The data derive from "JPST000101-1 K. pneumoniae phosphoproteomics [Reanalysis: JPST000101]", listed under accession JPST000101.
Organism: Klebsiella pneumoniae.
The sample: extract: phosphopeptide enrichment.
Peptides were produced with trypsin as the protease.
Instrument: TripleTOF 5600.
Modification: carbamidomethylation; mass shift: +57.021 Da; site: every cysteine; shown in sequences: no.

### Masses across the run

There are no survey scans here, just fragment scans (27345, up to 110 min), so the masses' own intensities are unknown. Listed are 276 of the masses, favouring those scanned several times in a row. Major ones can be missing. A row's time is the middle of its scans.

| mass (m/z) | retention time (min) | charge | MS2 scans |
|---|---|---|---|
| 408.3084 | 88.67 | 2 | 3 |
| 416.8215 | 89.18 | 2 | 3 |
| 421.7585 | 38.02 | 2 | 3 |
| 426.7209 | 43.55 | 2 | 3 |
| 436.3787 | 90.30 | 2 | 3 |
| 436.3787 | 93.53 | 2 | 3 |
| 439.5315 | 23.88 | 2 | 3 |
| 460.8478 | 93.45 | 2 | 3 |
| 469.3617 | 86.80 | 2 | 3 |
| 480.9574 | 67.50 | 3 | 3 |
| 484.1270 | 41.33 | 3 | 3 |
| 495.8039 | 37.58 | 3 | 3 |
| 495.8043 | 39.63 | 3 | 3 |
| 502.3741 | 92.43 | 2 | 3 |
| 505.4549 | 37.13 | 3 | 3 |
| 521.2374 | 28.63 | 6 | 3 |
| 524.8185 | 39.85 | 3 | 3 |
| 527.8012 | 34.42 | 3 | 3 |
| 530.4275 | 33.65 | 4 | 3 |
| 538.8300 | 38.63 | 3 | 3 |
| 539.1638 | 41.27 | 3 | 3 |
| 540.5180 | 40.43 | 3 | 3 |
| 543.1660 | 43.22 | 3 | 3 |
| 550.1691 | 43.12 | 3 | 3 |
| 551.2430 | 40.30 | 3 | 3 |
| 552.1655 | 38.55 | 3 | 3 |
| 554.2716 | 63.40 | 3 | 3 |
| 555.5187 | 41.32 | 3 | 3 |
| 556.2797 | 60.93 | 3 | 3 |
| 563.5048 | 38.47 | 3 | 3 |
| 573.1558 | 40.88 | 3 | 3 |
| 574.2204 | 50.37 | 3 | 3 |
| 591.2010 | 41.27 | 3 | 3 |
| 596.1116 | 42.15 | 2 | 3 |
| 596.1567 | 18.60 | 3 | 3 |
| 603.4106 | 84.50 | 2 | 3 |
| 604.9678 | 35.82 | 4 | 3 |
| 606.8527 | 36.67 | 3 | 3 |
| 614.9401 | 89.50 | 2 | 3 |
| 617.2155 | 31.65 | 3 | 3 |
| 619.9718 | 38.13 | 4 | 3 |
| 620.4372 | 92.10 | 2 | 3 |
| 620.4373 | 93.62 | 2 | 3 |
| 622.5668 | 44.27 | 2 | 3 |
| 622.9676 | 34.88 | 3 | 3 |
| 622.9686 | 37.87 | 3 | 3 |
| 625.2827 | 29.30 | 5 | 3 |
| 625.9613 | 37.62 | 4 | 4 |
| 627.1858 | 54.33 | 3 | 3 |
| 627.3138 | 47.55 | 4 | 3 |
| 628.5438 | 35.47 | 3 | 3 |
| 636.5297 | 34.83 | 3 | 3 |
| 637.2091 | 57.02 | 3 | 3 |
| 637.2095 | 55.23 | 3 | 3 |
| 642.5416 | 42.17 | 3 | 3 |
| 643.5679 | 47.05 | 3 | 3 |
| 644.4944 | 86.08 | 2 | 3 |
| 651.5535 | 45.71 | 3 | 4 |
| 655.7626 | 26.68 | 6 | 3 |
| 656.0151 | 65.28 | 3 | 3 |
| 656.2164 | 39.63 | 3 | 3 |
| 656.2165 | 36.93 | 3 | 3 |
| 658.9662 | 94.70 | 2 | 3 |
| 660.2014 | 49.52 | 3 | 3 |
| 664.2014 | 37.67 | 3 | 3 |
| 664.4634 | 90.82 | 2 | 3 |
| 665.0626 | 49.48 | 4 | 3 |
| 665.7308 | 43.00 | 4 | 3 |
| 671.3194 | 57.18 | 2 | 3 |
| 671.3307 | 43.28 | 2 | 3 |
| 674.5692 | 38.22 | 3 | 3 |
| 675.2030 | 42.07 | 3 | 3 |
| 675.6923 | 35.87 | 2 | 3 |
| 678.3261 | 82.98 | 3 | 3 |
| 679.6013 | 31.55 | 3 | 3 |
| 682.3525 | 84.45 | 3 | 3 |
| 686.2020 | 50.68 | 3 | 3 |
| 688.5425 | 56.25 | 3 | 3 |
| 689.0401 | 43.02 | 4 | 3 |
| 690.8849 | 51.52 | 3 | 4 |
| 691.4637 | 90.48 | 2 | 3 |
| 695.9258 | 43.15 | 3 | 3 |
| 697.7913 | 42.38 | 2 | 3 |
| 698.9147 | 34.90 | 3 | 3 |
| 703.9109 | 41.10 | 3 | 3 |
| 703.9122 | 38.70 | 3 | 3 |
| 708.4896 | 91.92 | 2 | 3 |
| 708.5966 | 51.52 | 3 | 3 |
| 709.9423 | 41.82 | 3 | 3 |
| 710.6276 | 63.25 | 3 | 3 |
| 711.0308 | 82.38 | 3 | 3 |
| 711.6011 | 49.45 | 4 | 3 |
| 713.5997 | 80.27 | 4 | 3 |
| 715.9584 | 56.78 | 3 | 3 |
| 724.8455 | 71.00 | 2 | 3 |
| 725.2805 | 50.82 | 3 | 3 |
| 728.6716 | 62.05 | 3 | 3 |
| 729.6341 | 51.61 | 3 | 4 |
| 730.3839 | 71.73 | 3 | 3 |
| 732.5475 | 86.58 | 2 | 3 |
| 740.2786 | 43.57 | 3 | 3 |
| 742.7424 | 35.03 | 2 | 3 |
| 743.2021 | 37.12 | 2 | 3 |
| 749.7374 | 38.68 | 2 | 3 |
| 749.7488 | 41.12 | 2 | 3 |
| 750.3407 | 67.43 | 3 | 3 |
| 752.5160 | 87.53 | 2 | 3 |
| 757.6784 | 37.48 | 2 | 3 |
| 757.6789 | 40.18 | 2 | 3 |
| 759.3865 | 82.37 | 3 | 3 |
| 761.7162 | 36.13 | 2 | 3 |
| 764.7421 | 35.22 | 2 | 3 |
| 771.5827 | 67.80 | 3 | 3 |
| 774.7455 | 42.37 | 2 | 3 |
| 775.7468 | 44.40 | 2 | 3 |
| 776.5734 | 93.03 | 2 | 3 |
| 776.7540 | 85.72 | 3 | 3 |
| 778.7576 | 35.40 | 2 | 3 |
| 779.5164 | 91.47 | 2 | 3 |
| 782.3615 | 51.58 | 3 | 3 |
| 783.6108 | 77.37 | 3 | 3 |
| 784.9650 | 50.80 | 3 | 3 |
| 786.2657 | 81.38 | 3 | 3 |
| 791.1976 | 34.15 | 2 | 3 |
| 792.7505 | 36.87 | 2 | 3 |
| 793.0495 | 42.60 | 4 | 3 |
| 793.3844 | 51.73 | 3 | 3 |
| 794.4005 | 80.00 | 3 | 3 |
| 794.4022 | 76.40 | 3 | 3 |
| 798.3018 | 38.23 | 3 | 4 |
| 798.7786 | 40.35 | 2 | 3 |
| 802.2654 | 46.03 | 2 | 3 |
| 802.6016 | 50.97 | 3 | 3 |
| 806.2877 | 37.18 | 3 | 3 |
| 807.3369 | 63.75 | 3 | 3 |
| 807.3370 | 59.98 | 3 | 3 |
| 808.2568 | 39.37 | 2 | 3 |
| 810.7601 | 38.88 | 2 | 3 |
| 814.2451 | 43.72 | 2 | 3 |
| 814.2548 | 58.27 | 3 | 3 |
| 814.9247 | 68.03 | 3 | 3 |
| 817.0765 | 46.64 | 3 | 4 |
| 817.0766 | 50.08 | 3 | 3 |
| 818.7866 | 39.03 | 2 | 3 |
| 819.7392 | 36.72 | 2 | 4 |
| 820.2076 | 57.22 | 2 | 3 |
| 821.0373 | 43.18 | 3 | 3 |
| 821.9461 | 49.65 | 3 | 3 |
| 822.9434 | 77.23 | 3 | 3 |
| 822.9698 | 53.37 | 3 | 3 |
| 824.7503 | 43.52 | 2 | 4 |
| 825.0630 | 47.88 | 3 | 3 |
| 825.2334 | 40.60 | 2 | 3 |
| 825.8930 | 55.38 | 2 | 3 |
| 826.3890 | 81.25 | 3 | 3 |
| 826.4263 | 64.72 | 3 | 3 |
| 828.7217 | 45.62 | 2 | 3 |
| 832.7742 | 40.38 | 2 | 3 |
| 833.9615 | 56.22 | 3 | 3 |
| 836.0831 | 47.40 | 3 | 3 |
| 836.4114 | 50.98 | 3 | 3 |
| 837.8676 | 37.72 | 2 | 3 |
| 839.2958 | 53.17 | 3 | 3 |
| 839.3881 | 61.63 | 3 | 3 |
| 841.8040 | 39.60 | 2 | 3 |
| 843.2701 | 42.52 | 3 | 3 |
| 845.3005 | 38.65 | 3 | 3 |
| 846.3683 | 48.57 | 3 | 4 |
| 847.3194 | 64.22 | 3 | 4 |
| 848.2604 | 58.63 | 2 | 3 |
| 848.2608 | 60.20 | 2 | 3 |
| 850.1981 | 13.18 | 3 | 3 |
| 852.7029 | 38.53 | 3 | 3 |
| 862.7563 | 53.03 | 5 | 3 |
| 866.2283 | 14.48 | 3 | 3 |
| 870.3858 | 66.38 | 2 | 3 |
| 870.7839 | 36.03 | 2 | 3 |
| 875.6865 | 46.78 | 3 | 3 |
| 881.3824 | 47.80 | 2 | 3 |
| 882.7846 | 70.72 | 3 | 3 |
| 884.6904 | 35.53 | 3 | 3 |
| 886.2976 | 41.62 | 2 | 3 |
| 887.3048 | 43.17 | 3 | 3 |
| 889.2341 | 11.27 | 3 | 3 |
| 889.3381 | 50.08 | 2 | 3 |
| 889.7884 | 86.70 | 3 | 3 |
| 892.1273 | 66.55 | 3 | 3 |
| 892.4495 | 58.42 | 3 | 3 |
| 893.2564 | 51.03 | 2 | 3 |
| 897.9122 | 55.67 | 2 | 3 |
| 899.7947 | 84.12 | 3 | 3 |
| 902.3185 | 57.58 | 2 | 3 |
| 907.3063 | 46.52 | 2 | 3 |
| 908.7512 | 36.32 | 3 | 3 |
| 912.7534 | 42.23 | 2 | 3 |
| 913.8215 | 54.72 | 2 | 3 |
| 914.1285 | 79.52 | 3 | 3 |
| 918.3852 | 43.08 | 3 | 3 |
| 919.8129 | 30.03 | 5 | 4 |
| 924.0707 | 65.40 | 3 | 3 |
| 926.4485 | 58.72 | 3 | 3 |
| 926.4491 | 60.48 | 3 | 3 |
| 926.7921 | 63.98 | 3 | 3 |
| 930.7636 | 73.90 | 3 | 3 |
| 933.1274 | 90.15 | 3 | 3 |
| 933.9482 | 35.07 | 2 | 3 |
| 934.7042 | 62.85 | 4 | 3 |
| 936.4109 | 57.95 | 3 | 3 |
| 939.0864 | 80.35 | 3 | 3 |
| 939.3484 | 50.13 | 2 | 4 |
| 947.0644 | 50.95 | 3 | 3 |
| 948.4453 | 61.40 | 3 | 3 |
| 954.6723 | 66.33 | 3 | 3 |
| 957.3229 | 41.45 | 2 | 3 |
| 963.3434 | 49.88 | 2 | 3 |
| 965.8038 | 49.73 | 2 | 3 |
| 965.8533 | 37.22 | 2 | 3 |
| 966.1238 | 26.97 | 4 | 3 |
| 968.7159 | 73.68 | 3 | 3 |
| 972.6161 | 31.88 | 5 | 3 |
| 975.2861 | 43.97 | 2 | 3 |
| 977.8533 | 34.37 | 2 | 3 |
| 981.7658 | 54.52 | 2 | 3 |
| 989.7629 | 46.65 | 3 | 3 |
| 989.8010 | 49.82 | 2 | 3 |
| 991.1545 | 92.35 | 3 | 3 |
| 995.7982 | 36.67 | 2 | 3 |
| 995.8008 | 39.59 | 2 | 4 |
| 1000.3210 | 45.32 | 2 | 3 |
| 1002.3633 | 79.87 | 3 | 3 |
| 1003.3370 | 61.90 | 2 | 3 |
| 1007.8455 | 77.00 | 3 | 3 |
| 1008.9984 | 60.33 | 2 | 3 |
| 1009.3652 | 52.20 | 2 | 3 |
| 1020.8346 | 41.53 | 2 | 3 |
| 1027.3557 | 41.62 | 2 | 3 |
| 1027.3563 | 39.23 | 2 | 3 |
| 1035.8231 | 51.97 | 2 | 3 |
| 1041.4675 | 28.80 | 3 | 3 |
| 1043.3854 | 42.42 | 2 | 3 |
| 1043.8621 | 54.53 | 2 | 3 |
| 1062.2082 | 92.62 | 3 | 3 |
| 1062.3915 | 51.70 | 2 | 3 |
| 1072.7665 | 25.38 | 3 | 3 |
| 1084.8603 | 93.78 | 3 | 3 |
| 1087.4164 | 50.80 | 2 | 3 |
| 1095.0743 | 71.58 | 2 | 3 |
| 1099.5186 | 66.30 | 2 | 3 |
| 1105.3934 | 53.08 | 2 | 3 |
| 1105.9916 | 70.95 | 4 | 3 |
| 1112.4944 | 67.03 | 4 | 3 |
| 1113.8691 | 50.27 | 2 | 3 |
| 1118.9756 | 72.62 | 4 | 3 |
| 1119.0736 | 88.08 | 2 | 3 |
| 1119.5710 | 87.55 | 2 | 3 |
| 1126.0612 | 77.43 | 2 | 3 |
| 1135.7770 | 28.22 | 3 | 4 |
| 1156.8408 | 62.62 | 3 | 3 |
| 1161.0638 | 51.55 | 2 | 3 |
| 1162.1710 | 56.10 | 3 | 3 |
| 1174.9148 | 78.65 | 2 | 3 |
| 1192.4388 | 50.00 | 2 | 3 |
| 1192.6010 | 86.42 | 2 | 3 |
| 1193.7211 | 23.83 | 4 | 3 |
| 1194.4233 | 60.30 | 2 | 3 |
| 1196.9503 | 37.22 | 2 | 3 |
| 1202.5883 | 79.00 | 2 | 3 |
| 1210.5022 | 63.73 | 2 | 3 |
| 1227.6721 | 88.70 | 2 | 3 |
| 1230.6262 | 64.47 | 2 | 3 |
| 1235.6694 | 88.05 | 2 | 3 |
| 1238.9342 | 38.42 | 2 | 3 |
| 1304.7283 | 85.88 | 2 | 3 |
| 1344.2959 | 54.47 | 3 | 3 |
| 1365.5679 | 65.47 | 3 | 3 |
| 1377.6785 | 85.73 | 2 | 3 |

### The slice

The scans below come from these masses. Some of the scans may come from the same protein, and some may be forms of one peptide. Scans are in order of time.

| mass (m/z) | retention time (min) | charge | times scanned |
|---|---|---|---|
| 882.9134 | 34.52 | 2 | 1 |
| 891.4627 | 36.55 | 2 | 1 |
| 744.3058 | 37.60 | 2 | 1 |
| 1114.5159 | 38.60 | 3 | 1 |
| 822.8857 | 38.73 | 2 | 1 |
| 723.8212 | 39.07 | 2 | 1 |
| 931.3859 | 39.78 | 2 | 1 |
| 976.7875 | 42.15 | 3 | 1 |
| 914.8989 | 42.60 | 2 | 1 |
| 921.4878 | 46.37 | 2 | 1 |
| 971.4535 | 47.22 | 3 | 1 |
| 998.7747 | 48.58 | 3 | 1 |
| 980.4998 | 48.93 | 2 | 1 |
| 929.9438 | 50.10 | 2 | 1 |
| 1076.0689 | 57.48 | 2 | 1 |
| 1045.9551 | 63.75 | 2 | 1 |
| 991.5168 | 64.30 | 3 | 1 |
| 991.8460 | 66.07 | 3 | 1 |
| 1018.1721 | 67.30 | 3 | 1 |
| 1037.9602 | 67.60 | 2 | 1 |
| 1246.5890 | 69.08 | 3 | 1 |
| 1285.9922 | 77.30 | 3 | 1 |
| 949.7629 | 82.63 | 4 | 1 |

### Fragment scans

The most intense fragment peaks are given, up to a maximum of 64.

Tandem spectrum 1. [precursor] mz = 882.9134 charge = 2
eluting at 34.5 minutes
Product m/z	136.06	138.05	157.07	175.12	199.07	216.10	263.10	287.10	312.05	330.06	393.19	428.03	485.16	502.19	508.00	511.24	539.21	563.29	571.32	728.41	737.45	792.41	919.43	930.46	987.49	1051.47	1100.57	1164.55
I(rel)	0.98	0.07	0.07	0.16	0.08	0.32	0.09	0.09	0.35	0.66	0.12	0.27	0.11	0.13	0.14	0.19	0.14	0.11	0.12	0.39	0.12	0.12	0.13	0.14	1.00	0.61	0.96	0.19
Explained peaks:
| m/z | ion |
|---|---|
| 175.12 | y1 +R |
| 393.19 | y3 +M[Oxidation]A |
| 563.29 | y5 +AV |
| 792.41 | y7 +QT |
| 1051.47 | y10 +GSD |
| 1164.55 | y11 +I |
| 216.10 | b2 +NT |
| 502.19 | b5 +DNG |
| 728.41 | y7-CH4SO |
| 930.46 | y9-CH4SO |
| 987.49 | y10-CH4SO |
| 1100.57 | y11-CH4SO |
| 199.07 | b2-NH3 |
| 485.16 | b5-NH3 |
| 287.10 | internal-DNG |
Likeliest peptide: NTDNGVIGSDQTAVM[Oxidation]AR, 0.99
From: Spermidine/putrescine ABC transporter (SAMEA4364603_02102, A0A332I684)

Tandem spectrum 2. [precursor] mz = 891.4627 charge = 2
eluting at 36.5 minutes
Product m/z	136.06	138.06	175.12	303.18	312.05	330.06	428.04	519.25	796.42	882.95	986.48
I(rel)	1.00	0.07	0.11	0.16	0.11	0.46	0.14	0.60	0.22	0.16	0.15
Explained peaks:
| m/z | ion |
|---|---|
| 175.12 | y1 +R |
| 303.18 | y3 +AG |
| 519.25 | y5 +SE |
| 986.48 | y10 |
| 796.42 | b7 |
| 882.95 | prec-NH3²⁺ |
Likeliest peptide: RVLQSPDAIPADSEAGR, 0.90
From: Protein ydgH (ydgH, A0A2X3KKU5)

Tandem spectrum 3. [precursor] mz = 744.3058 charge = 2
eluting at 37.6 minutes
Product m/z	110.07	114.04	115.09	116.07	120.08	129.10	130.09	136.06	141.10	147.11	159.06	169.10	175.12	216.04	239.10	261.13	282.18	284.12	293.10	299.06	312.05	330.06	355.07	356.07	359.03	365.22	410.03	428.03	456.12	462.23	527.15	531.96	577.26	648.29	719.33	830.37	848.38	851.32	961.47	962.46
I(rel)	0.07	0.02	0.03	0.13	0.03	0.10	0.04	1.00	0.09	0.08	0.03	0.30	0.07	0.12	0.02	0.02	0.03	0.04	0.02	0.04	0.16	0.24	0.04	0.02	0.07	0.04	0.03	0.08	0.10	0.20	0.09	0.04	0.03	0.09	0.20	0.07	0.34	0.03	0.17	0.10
Explained peaks:
| m/z | ion |
|---|---|
| 175.12 | y1 +R |
| 462.23 | y4 +ASE |
| 577.26 | y5 +D |
| 648.29 | y6 +A |
| 719.33 | y7 +A |
| 848.38 | y8 +E |
| 456.12 | b3 +Y[Phospho]DP |
| 527.15 | b4 +A |
| 830.37 | y8-H2O |
| 216.04 | a1 |
| 282.18 | internal-PAI |
| 284.12 | internal-DPA |
Likeliest peptide: Y[Phospho]DPAIEAADASER, 0.99
From: Glycosyltransferase family 1 (NCTC5053_00925, A0A377ZV03)

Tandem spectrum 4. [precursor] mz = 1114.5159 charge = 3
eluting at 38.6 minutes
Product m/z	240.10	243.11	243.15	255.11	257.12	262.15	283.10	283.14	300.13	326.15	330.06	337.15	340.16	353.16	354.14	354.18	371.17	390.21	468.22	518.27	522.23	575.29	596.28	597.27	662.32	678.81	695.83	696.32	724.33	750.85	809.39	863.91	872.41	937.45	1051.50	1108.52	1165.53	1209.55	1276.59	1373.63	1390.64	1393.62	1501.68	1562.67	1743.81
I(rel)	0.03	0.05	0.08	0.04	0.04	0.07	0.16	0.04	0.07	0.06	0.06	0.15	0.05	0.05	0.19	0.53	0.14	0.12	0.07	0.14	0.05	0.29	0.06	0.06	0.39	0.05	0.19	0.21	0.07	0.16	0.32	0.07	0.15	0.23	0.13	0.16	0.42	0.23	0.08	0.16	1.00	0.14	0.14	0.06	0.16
Explained peaks: none
Likeliest peptide: unknown

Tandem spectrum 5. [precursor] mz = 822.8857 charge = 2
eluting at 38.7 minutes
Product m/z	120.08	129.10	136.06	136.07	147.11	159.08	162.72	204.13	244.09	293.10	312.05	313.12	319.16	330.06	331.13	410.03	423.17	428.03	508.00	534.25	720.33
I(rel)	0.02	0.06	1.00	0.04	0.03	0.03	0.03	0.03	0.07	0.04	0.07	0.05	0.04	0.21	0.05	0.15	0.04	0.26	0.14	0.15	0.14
Explained peaks:
| m/z | ion |
|---|---|
| 147.11 | y1 +K |
| 204.13 | y2 +G |
| 319.16 | y3 +D |
| 534.25 | y5 +SQ |
| 720.33 | y6 +W |
| 244.09 | b3 +GDA |
| 331.13 | b4 +S |
| 129.10 | y1-H2O |
| 313.12 | b4-H2O |
Likeliest peptide: GDASQPAAQVWSQDGK, 0.90
From: Aldose 1-epimerase (galM_1, A0A377WHQ9)

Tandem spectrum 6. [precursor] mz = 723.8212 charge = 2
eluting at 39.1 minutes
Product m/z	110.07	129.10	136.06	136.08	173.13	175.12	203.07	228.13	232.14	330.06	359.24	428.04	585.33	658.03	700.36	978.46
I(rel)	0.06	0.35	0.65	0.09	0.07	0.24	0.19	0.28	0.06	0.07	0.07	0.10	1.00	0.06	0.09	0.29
Explained peaks:
| m/z | ion |
|---|---|
| 175.12 | y1 +R |
| 359.24 | y3 +LA |
| 585.33 | y5 +PE |
| 700.36 | y6 +D |
| 203.07 | b2 +SD |
Likeliest peptide: SDDDNSIDPELAR, 0.90
From: RNA polymerase sigma factor RpoD (rpoD_2, A0A377U5C5)

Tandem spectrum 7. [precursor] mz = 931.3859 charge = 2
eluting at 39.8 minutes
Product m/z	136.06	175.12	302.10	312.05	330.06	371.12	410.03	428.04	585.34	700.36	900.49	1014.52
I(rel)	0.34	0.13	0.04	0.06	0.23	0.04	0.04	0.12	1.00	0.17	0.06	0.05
Compared with scan 6, this peptide measures about 415.13 Da heavier. Recurring here: scan 6's y1, y5 and y6.
Explained peaks:
| m/z | ion |
|---|---|
| 175.12 | y1 +R |
| 585.34 | y5 |
| 700.36 | y6 +D |
| 900.49 | y8 +SI |
| 1014.52 | y9 +N |
| 302.10 | b3 +ADD |
Likeliest peptide: ADDNSDDDNSIDPELAR, 0.90
From: RNA polymerase sigma factor RpoD (rpoD_2, A0A377U5C5)

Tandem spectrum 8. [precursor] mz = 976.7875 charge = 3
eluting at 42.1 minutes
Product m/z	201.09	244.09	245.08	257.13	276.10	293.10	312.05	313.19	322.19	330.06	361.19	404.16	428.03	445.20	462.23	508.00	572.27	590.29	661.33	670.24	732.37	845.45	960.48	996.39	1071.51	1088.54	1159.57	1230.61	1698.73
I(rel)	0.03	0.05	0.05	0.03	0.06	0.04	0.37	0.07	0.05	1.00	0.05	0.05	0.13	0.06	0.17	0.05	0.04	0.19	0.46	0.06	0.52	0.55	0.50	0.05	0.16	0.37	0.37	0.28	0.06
Explained peaks:
| m/z | ion |
|---|---|
| 361.19 | y3 +GER |
| 462.23 | y4 +T |
| 590.29 | y5 +Q |
| 661.33 | y6 +A |
| 732.37 | y7 +A |
| 845.45 | y8 +L |
| 960.48 | y9 +D |
| 1088.54 | y10 +Q |
| 1159.57 | y11 +A |
| 1230.61 | y12 +A |
| 313.19 | b3 +LAQ |
| 1698.73 | b15 |
| 445.20 | y4-NH3 |
| 572.27 | y5-H2O |
| 1071.51 | y10-NH3 |
| 201.09 | internal-EA |
| 244.09 | internal-QD |
| 245.08 | internal-DE |
| 257.13 | internal-QQ |
| 276.10 | internal-QM[Oxidation] |
| 404.16 | internal-QM[Oxidation]Q |
Likeliest peptide: LAQM[Oxidation]QQLSHQSDDEAAAQDLAAQTGER, 0.90
From: Protein translocase subunit SecA (secA, A6T4P1)

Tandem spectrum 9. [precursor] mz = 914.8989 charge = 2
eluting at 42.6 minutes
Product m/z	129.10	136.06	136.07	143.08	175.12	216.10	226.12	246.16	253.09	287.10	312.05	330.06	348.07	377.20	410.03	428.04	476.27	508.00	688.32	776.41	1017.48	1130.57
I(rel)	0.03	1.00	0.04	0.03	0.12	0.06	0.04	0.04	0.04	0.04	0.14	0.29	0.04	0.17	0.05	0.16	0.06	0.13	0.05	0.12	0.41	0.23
Explained peaks:
| m/z | ion |
|---|---|
| 175.12 | y1 +R |
| 246.16 | y2 +A |
| 377.20 | y3 +M |
| 476.27 | y4 +V |
| 776.41 | y7 +QTA |
| 216.10 | b2 +NT |
| 1017.48 | y10-H3PO4 |
| 1130.57 | y11-H3PO4 |
| 287.10 | internal-DNG |
Likeliest peptide: NTDNGVIGS[Phospho]DQTAVMAR, 0.98
From: Spermidine/putrescine ABC transporter (SAMEA4364603_02102, A0A332I684)

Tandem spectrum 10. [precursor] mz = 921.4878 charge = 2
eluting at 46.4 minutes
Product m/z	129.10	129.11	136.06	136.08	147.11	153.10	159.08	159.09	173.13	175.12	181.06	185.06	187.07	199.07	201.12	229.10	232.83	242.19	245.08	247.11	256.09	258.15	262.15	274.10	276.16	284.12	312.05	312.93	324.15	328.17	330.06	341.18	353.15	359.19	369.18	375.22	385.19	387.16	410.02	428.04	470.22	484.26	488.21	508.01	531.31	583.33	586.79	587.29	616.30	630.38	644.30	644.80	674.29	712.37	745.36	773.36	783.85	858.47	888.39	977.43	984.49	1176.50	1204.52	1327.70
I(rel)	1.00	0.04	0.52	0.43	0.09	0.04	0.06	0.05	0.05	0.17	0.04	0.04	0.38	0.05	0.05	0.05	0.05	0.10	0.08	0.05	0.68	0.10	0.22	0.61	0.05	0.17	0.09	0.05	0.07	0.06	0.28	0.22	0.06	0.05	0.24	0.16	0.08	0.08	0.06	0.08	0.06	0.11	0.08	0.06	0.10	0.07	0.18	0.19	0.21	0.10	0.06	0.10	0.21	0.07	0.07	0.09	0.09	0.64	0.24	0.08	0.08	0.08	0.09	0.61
Explained peaks:
| m/z | ion |
|---|---|
| 147.11 | y1 +K |
| 276.16 | y2 +E |
| 375.22 | y3 +V |
| 531.31 | y5 +GV |
| 630.38 | y6 +V |
| 858.47 | y8 +PM |
| 1327.70 | y13 |
| 187.07 | b2 +GE |
| 274.10 | b3 +S |
| 984.49 | b10 |
| 129.10 | y1-H2O |
| 258.15 | y2-H2O |
| 256.09 | b3-H2O |
| 369.18 | b4-H2O |
| 159.08 | a2 |
| 284.12 | internal-PGE |
| 328.17 | internal-VPM |
| 385.19 | internal-PMVG |
| 470.22 | internal-PGESV |
| 484.26 | internal-PMVGV |
| 583.33 | internal-PMVGVV |
Likeliest peptide: GESLKPGESVPMVGVVEK, 0.99
From: UTP--glucose-1-phosphate uridylyltransferase (galU, A6TAK9)

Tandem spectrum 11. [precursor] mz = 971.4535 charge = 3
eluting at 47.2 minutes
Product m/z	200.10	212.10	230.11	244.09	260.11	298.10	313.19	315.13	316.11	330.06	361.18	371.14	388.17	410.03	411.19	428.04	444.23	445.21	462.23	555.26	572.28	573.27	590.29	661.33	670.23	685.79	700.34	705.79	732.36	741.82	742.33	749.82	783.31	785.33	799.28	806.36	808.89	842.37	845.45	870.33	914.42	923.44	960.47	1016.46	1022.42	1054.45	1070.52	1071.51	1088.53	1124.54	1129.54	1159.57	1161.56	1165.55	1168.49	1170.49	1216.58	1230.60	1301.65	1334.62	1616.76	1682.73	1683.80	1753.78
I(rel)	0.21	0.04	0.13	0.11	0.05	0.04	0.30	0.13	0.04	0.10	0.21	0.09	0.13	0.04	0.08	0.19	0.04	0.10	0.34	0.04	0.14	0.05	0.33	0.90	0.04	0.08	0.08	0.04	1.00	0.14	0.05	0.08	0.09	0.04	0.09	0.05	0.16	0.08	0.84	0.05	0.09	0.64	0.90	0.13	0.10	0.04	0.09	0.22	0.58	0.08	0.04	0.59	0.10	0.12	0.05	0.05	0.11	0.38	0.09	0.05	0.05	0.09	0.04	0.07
Compared with scan 8, this peptide measures about 16.00 Da lighter. Recurring here: scan 8's y5, y6, y7, y8, y9, y10, y11 and y12. Shifted by that mass: that scan's b15 to 1682.73.
Explained peaks:
| m/z | ion |
|---|---|
| 361.18 | y3 +GER |
| 462.23 | y4 +T |
| 590.29 | y5 +Q |
| 661.33 | y6 +A |
| 732.36 | y7 +A |
| 845.45 | y8 +L |
| 960.47 | y9 +D |
| 1088.53 | y10 +Q |
| 1159.57 | y11 +A |
| 1230.60 | y12 +A |
| 1301.65 | y13 +A |
| 313.19 | b3 +LAQ |
| 444.23 | b4 +M |
| 572.28 | b5 +Q |
| 700.34 | b6 +Q |
| 806.36 | b14²⁺ |
| 1682.73 | b15 +A |
| 1753.78 | b16 +A |
| 445.21 | y4-NH3 |
| 573.27 | y5-NH3 |
| 1070.52 | y10-H2O |
| 1071.51 | y10-NH3 |
| 555.26 | b5-NH3 |
| 200.10 | internal-AQ |
| 212.10 | internal-QT-H2O |
| 230.11 | internal-QT |
| 244.09 | internal-QD |
| 260.11 | internal-QM |
| 298.10 | internal-DEA-H2O |
| 315.13 | internal-AQD |
| 316.11 | internal-DEA |
| 388.17 | internal-QMQ |
Likeliest peptide: LAQMQQLSHQSDDEAAAQDLAAQTGER, 0.99
From: Protein translocase subunit SecA (secA, A6T4P1)

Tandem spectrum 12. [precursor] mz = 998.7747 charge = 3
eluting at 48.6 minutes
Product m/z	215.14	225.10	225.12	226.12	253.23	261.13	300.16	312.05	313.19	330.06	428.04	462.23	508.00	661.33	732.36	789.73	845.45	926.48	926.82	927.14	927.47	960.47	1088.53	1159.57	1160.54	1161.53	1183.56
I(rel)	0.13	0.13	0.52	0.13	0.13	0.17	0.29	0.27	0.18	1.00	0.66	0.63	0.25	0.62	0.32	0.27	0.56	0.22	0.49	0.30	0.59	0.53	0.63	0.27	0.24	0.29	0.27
Explained peaks:
| m/z | ion |
|---|---|
| 462.23 | y4 |
| 661.33 | y6 +AQ |
| 732.36 | y7 +A |
| 845.45 | y8 +L |
| 960.47 | y9 +D |
| 1088.53 | y10 +Q |
| 1159.57 | y11 +A |
| 313.19 | b3 +LAQ |
| 300.16 | internal-DLA |
Likeliest peptide: LAQMQQLS[Phospho]HQSDDEAAAQDLAAQTGER isolated at M+2, 0.40 or LAQMQQLSHQS[Phospho]DDEAAAQDLAAQTGER isolated at M+2, 0.35
Localization is not certain.
From: Protein translocase subunit SecA (secA, A6T4P1), if the peptide is right

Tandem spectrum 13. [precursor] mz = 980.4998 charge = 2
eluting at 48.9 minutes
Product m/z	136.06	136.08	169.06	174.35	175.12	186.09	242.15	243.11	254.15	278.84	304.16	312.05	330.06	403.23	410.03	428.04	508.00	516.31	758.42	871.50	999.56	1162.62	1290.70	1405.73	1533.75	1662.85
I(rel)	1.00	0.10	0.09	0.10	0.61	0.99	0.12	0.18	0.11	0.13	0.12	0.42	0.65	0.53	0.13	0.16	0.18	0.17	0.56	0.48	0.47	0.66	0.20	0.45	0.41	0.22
Explained peaks:
| m/z | ion |
|---|---|
| 175.12 | y1 +R |
| 304.16 | y2 +E |
| 403.23 | y3 +V |
| 516.31 | y4 +I |
| 758.42 | y6 +NQ |
| 871.50 | y7 +L |
| 999.56 | y8 +Q |
| 1162.62 | y9 +Y |
| 186.09 | b2 +GQ |
| 169.06 | b2-NH3 |
| 242.15 | internal-QI |
| 243.11 | internal-NQ |
| 136.08 | immonium Y |
Likeliest peptide: GQIQENQYQLNQIVER, 0.99
From: Cell division coordinator CpoB (ygbF, A0A378AH82)

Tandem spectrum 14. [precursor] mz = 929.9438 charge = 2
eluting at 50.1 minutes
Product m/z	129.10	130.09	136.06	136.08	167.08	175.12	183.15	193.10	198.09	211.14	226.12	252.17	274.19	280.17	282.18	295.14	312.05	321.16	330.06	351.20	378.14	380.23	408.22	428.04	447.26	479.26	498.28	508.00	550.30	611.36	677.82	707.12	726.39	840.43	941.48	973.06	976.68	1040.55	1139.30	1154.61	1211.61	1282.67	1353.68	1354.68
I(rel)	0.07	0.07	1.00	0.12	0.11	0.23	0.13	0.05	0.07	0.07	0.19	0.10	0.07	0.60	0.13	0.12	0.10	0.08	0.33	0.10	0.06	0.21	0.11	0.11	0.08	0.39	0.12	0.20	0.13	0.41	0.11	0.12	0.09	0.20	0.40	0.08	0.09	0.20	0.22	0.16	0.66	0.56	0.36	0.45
Explained peaks:
| m/z | ion |
|---|---|
| 175.12 | y1 +R |
| 274.19 | y2 +V |
| 498.28 | y4 +SH |
| 611.36 | y5 +L |
| 726.39 | y6 +D |
| 840.43 | y7 +N |
| 941.48 | y8 +T |
| 1040.55 | y9 +V |
| 1154.61 | y10 +N |
| 1211.61 | y11 +G |
| 1282.67 | y12 +A |
| 1353.68 | y13 +A |
| 198.09 | b3-H3PO4 |
| 295.14 | b4-H3PO4 |
| 408.22 | b5-H3PO4 |
| 479.26 | b6-H3PO4 |
| 550.30 | b7-H3PO4 |
| 183.15 | internal-PL-CO |
| 211.14 | internal-PL |
| 282.18 | internal-PLA |
| 378.14 | internal-S[Phospho]PL |
| 1354.68 | y13 M+1 |
Likeliest peptide: GAS[Phospho]PLAAGNVTNDLSHVR, 0.99
From: PTS system mannitol-specific EIICBA component (mtlA, Q9XBM7)

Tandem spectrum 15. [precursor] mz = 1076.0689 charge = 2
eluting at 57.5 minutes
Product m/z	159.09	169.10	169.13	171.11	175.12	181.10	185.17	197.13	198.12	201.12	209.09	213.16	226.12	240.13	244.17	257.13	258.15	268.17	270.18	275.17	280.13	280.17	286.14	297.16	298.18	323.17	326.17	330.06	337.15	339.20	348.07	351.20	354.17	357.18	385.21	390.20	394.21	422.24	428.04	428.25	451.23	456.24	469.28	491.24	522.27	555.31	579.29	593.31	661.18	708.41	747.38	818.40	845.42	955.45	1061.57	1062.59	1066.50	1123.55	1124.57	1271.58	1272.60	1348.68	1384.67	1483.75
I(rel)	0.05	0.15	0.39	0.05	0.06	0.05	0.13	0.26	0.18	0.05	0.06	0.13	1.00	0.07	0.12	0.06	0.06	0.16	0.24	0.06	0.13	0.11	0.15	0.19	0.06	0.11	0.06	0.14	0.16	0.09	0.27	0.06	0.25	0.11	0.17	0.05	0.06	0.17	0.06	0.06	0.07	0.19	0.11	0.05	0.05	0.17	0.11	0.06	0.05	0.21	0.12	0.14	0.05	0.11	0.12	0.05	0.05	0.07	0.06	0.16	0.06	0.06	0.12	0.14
Explained peaks:
| m/z | ion |
|---|---|
| 275.17 | y2 +QK |
| 390.20 | y3 +D |
| 818.40 | y7 |
| 955.45 | y8 +H |
| 1271.58 | y11 +STQ |
| 1384.67 | y12 +L |
| 1483.75 | y13 +V |
| 213.16 | b2 +IV |
| 270.18 | b3 +G |
| 258.15 | y2-NH3 |
| 185.17 | a2 |
Likeliest peptide: IVGIDAVVLSTQHAEDIDQK, 0.90
From: S-adenosylmethionine synthase (metK, A6TDV1)

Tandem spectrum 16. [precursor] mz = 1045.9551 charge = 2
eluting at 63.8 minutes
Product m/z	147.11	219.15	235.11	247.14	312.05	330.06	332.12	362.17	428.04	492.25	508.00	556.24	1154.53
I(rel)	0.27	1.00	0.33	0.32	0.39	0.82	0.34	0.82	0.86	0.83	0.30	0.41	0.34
Explained peaks:
| m/z | ion |
|---|---|
| 147.11 | y1 +K |
| 556.24 | y4 +FM[Oxidation]D |
| 247.14 | b2 +FV |
| 362.17 | b3 +D |
| 492.25 | y4-CH4SO |
| 219.15 | a2 |
| 235.11 | internal-FS |
Likeliest peptide: FVDFSYVDGNEYVFM[Oxidation]DK, 0.90
From: Elongation factor P-like protein (KPN78578_25600, A6TBQ0)

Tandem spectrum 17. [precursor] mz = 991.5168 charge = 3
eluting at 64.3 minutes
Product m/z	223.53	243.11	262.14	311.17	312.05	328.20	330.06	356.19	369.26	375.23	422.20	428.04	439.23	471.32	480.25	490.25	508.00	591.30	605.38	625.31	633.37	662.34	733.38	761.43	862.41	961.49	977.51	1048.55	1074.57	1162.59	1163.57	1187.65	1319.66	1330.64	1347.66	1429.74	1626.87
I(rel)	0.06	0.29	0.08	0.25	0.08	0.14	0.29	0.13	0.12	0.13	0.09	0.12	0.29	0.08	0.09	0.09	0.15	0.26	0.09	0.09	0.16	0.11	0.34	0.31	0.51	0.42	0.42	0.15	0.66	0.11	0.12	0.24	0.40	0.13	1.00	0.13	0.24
Explained peaks:
| m/z | ion |
|---|---|
| 262.14 | y2 +DK |
| 375.23 | y3 +I |
| 490.25 | y4 +D |
| 591.30 | y5 +T |
| 662.34 | y6 +A |
| 733.38 | y7 +A |
| 862.41 | y8 +E |
| 961.49 | y9 +V |
| 1074.57 | y10 +L |
| 1187.65 | y11 +I |
| 1429.74 | y13 +NQ |
| 369.26 | b3 +RLV |
| 633.37 | b5 +TY |
| 761.43 | b6 +Q |
| 977.51 | b8 +TD |
| 1048.55 | b9 +A |
| 1162.59 | b10 +N |
| 1347.66 | b12 +GQ |
| 480.25 | b8-H2O²⁺ |
| 1330.64 | b12-NH3 |
| 605.38 | a5 |
| 1319.66 | a12 |
| 243.11 | internal-NQ |
| 311.17 | internal-PVN |
| 356.19 | internal-NQI |
| 439.23 | internal-QPVN |
Likeliest peptide: RLVTYQTDANGQPVNQILVEAATDIDK, 0.99
From: Succinate--CoA ligase [ADP-forming] subunit beta (sucC, A6T6F6)

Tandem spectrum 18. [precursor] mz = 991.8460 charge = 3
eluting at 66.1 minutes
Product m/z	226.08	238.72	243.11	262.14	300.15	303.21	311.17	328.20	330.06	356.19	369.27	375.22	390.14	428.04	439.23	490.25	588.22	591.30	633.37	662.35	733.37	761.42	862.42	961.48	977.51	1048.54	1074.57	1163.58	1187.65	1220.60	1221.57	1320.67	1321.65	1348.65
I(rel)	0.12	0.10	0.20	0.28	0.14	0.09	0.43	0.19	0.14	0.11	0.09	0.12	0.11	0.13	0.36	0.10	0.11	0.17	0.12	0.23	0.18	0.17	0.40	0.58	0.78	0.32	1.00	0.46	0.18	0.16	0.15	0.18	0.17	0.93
Against scan 17, the neutral mass is about 0.99 Da heavier. Shared peaks include scan 17's y4, y5, y6, y7, y8, y9, y10 and y11. Shifted by that mass: that scan's b10 to 1163.58, b12 to 1348.65.
Explained peaks:
| m/z | ion |
|---|---|
| 262.14 | y2 +DK |
| 375.22 | y3 +I |
| 490.25 | y4 +D |
| 591.30 | y5 +T |
| 662.35 | y6 +A |
| 733.37 | y7 +A |
| 862.42 | y8 +E |
| 961.48 | y9 +V |
| 1074.57 | y10 +L |
| 1187.65 | y11 +I |
| 369.27 | b3 +RLV |
| 633.37 | b5 +TY |
| 761.42 | b6 +Q |
| 977.51 | b8 +TD |
| 1048.54 | b9 +A |
| 1163.58 | b10 +N[Deamidated] |
| 1220.60 | b11 +G |
| 1348.65 | b12 +Q |
| 243.11 | internal-NQ |
| 300.15 | internal-VEA |
| 311.17 | internal-PVN |
| 356.19 | internal-NQI |
| 439.23 | internal-QPVN |
Likeliest peptide: RLVTYQTDAN[Deamidated]GQPVNQILVEAATDIDK, 0.99
From: Succinate--CoA ligase [ADP-forming] subunit beta (sucC, A6T6F6)

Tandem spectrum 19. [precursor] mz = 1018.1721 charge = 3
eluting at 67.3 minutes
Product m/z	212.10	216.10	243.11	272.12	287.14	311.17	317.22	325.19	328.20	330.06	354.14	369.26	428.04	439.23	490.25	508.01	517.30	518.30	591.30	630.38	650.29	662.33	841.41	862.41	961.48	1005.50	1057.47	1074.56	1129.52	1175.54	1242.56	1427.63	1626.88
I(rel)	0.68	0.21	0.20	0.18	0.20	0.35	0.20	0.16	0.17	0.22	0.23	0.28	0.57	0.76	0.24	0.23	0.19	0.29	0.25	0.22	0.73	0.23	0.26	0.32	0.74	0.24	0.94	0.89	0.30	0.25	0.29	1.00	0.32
Compared with scan 17, this peptide measures about 79.97 Da heavier. Shared peaks include that scan's b3, y4, y5, y6, y8, y9 and y10. Shifted by that mass: that scan's b6 to 841.41, b8 to 1057.47, b10 to 1242.56, b12 to 1427.63.
Explained peaks:
| m/z | ion |
|---|---|
| 490.25 | y4 |
| 591.30 | y5 +T |
| 662.33 | y6 +A |
| 862.41 | y8 +EA |
| 961.48 | y9 +V |
| 1074.56 | y10 +L |
| 369.26 | b3 +RLV |
| 841.41 | b6 +TY[Phospho]Q |
| 1057.47 | b8 +TD |
| 1242.56 | b10 +AN |
| 650.29 | b11²⁺ +G |
| 1427.63 | b12 +Q |
| 243.11 | internal-NQ |
| 272.12 | internal-EAA |
| 311.17 | internal-PVN |
| 325.19 | internal-QPV |
| 439.23 | internal-QPVN |
Likeliest peptide: RLVTY[Phospho]QTDANGQPVNQILVEAATDIDK, 0.85
From: Succinate--CoA ligase [ADP-forming] subunit beta (sucC, A6T6F6)

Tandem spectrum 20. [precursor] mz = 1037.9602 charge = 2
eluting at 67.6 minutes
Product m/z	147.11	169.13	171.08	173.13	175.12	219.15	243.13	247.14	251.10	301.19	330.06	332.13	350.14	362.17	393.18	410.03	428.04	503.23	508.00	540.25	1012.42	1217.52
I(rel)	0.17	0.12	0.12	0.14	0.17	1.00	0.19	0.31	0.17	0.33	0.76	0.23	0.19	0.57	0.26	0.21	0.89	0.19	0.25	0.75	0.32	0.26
Relative to scan 16, this peptide measures about 15.99 Da lighter. The peaks in common include that scan's b2, b3 and y1. Moved by the same mass: scan 16's y4 to 540.25.
Explained peaks:
| m/z | ion |
|---|---|
| 147.11 | y1 +K |
| 393.18 | y3 +MD |
| 540.25 | y4 +F |
| 1217.52 | y10 |
| 247.14 | b2 +FV |
| 362.17 | b3 +D |
| 219.15 | a2 |
| 251.10 | internal-SY |
| 332.13 | internal-DFS-H2O |
| 350.14 | internal-DFS |
Likeliest peptide: FVDFSYVDGNEYVFMDK, 0.90
From: Elongation factor P-like protein (KPN78578_25600, A6TBQ0)

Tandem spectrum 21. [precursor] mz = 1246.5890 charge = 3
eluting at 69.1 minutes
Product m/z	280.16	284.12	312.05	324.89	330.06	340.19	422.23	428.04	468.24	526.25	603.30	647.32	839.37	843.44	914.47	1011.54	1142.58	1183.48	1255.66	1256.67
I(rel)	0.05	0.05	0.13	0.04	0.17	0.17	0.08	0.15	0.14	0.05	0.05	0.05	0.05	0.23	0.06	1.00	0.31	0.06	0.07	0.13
Explained peaks:
| m/z | ion |
|---|---|
| 647.32 | y5 |
| 843.44 | y7 +PV |
| 422.23 | y7²⁺ |
| 914.47 | y8 +A |
| 1011.54 | y9 +P |
| 1142.58 | y10 +M |
| 1255.66 | y11 +L |
| 284.12 | b3 +ADP |
| 526.25 | b5 +LE |
| 839.37 | b9 |
| 340.19 | internal-PLE |
| 468.24 | internal-PLEQ |
| 1256.67 | y11 M+1 |
Likeliest peptide: ADPLEQGAGDQGLMFGYATNETDVLMPAPVTYAHR isolated at M+2, 0.80 or ADPLEQGAGDQGLMFGYATN[Deamidated]ETDVLMPAPVTYAHR isolated at M+1, 0.05
The extra dalton could be deamidation or an isotope peak.
From: S-adenosylmethionine synthase (metK, A6TDV1)

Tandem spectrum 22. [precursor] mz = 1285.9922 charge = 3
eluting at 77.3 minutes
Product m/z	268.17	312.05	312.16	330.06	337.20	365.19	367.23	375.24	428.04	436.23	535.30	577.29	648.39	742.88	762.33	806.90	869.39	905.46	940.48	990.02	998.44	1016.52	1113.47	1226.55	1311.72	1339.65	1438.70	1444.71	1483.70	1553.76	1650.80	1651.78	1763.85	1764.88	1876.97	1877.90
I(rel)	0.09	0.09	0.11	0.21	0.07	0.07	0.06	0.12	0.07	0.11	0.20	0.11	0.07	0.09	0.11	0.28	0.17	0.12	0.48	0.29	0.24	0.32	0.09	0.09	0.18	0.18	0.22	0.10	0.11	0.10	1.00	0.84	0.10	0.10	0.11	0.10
Explained peaks:
| m/z | ion |
|---|---|
| 375.24 | y3 +LSR |
| 577.29 | y5 +SD |
| 869.39 | y7 +YE |
| 998.44 | y8 +E |
| 1113.47 | y9 +D |
| 1226.55 | y10 +L |
| 1339.65 | y11 +I |
| 1438.70 | y12 +V |
| 1553.76 | y13 +D |
| 1650.80 | y14 +P |
| 1763.85 | y15 +L |
| 1876.97 | y16 +I |
| 365.19 | b4 |
| 436.23 | b5 +A |
| 535.30 | b6 +V |
| 648.39 | b7 +L |
| 1016.52 | b10 +CAH |
| 1311.72 | b13 +PVV |
| 806.90 | b16²⁺ +GDE |
| 940.48 | b19²⁺ +PVA |
| 990.02 | b20²⁺ +V |
| 337.20 | a4 |
| 268.17 | internal-PVA |
| 312.16 | internal-PDV |
| 367.23 | internal-PVAV |
Likeliest peptide: GLGHAVLCAHPVVGDEPVAVILPDVILDEYESDLSR isolated at M+1, 0.99
From: UTP--glucose-1-phosphate uridylyltransferase (galU, A6TAK9)

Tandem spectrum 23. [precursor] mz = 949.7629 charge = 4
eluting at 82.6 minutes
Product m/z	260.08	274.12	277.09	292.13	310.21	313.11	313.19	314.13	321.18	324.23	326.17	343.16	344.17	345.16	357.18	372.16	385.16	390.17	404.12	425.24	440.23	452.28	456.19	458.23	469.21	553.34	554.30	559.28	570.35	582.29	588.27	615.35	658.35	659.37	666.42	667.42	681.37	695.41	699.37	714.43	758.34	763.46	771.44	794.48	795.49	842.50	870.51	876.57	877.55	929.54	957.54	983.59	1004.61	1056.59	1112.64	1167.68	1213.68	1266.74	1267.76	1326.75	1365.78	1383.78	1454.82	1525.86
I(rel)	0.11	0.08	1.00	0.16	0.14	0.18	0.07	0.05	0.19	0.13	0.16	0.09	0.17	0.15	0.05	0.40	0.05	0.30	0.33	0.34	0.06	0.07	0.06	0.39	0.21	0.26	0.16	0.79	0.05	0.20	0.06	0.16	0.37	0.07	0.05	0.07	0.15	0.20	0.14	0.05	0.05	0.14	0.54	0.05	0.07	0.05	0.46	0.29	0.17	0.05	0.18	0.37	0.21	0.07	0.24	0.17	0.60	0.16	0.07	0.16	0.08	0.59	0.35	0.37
Explained peaks:
| m/z | ion |
|---|---|
| 321.18 | y3 +SSK |
| 458.23 | y4 +H |
| 559.28 | y5 +T |
| 658.35 | y6 +V |
| 771.44 | y7 +L |
| 870.51 | y8 +V |
| 983.59 | y9 +I |
| 1112.64 | y10 +E |
| 1213.68 | y11 +T |
| 1326.75 | y12 +I |
| 1383.78 | y13 +G |
| 1454.82 | y14 +A |
| 1525.86 | y15 +A |
| 681.37 | y19³⁺ |
| 277.09 | b2 +EM[Oxidation] |
| 390.17 | b3 +L |
| 699.37 | b6 +PLV |
| 440.23 | y4-H2O |
| 1365.78 | y13-H2O |
| 326.17 | b3-CH4SO |
| 372.16 | b3-H2O |
| 469.21 | b4-H2O |
| 582.29 | b5-H2O |
| 274.12 | internal-CI |
| 292.13 | internal-QY |
| 310.21 | internal-PLV |
| 313.19 | internal-VVN |
| 324.23 | internal-LPL |
| 343.16 | internal-VNE |
| 345.16 | internal-CIA |
| 404.12 | internal-NEC |
| 425.24 | internal-PLVD |
| 553.34 | internal-PLVDK |
| 615.35 | internal-PLIQY |
Likeliest peptide: EM[Oxidation]LPLVDKPLIQYVVNECIAAGITEIVLVTHSSK, 0.99
From: UTP--glucose-1-phosphate uridylyltransferase (galU, A6TAK9)

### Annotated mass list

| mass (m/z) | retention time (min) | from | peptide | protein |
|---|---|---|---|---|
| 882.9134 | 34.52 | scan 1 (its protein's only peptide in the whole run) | NTDNGVIGSDQTAVM[Oxidation]AR | Spermidine/putrescine ABC transporter (A0A332I684) (rests on one peptide) |
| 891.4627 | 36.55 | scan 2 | RVLQSPDAIPADSEAGR | ydgH |
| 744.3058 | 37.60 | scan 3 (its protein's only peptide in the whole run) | Y[Phospho]DPAIEAADASER | Glycosyltransferase family 1 (A0A377ZV03) (rests on one peptide) |
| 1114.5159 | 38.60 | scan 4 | unlabelled | - |
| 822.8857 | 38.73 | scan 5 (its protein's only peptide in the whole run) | GDASQPAAQVWSQDGK | Aldose 1-epimerase (A0A377WHQ9) (rests on one peptide) |
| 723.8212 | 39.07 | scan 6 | SDDDNSIDPELAR | RNA polymerase sigma factor RpoD (A0A377U5C5) |
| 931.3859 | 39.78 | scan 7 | ADDNSDDDNSIDPELAR | RNA polymerase sigma factor RpoD (A0A377U5C5) |
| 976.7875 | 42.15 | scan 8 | LAQM[Oxidation]QQLSHQSDDEAAAQDLAAQTGER | secA |
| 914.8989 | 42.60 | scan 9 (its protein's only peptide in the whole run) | NTDNGVIGS[Phospho]DQTAVMAR | Spermidine/putrescine ABC transporter (A0A332I684) (rests on one peptide) |
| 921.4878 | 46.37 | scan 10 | GESLKPGESVPMVGVVEK | galU |
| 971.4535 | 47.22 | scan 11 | LAQMQQLSHQSDDEAAAQDLAAQTGER | secA |
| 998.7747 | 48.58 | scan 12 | LAQMQQLS[Phospho]HQSDDEAAAQDLAAQTGER isolated at M+2 (only a guess) | secA, if the peptide is right |
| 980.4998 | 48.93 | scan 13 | GQIQENQYQLNQIVER | ygbF |
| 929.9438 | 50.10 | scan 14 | GAS[Phospho]PLAAGNVTNDLSHVR | mtlA |
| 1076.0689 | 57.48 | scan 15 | IVGIDAVVLSTQHAEDIDQK | metK |
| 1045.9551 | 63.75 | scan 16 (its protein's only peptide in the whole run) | FVDFSYVDGNEYVFM[Oxidation]DK | KPN78578_25600 (rests on one peptide) |
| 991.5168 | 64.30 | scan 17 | RLVTYQTDANGQPVNQILVEAATDIDK | sucC |
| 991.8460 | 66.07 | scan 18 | RLVTYQTDAN[Deamidated]GQPVNQILVEAATDIDK | sucC |
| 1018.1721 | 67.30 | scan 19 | RLVTY[Phospho]QTDANGQPVNQILVEAATDIDK | sucC |
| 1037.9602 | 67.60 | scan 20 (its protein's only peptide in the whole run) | FVDFSYVDGNEYVFMDK | KPN78578_25600 (rests on one peptide) |
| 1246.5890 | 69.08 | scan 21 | ADPLEQGAGDQGLMFGYATNETDVLMPAPVTYAHR isolated at M+2 (uncertain) | metK |
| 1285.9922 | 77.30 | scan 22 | GLGHAVLCAHPVVGDEPVAVILPDVILDEYESDLSR isolated at M+1 | galU |
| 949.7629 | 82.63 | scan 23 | EM[Oxidation]LPLVDKPLIQYVVNECIAAGITEIVLVTHSSK | galU |

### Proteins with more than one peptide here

- Scans 6 and 7: 2 peptides of RNA polymerase sigma factor RpoD (rpoD_2, A0A377U5C5). These scans cover residues 13-29 of its 424 residues.
- Scans 10, 22 and 23: 3 peptides of UTP--glucose-1-phosphate uridylyltransferase (galU, A6TAK9). These scans cover residues 32-65, 114-149 and 185-202 of its 300 residues.
- Scans 15 and 21: 2 peptides of S-adenosylmethionine synthase (metK, A6TDV1). These scans cover residues 110-144 and 178-197 of its 384 residues.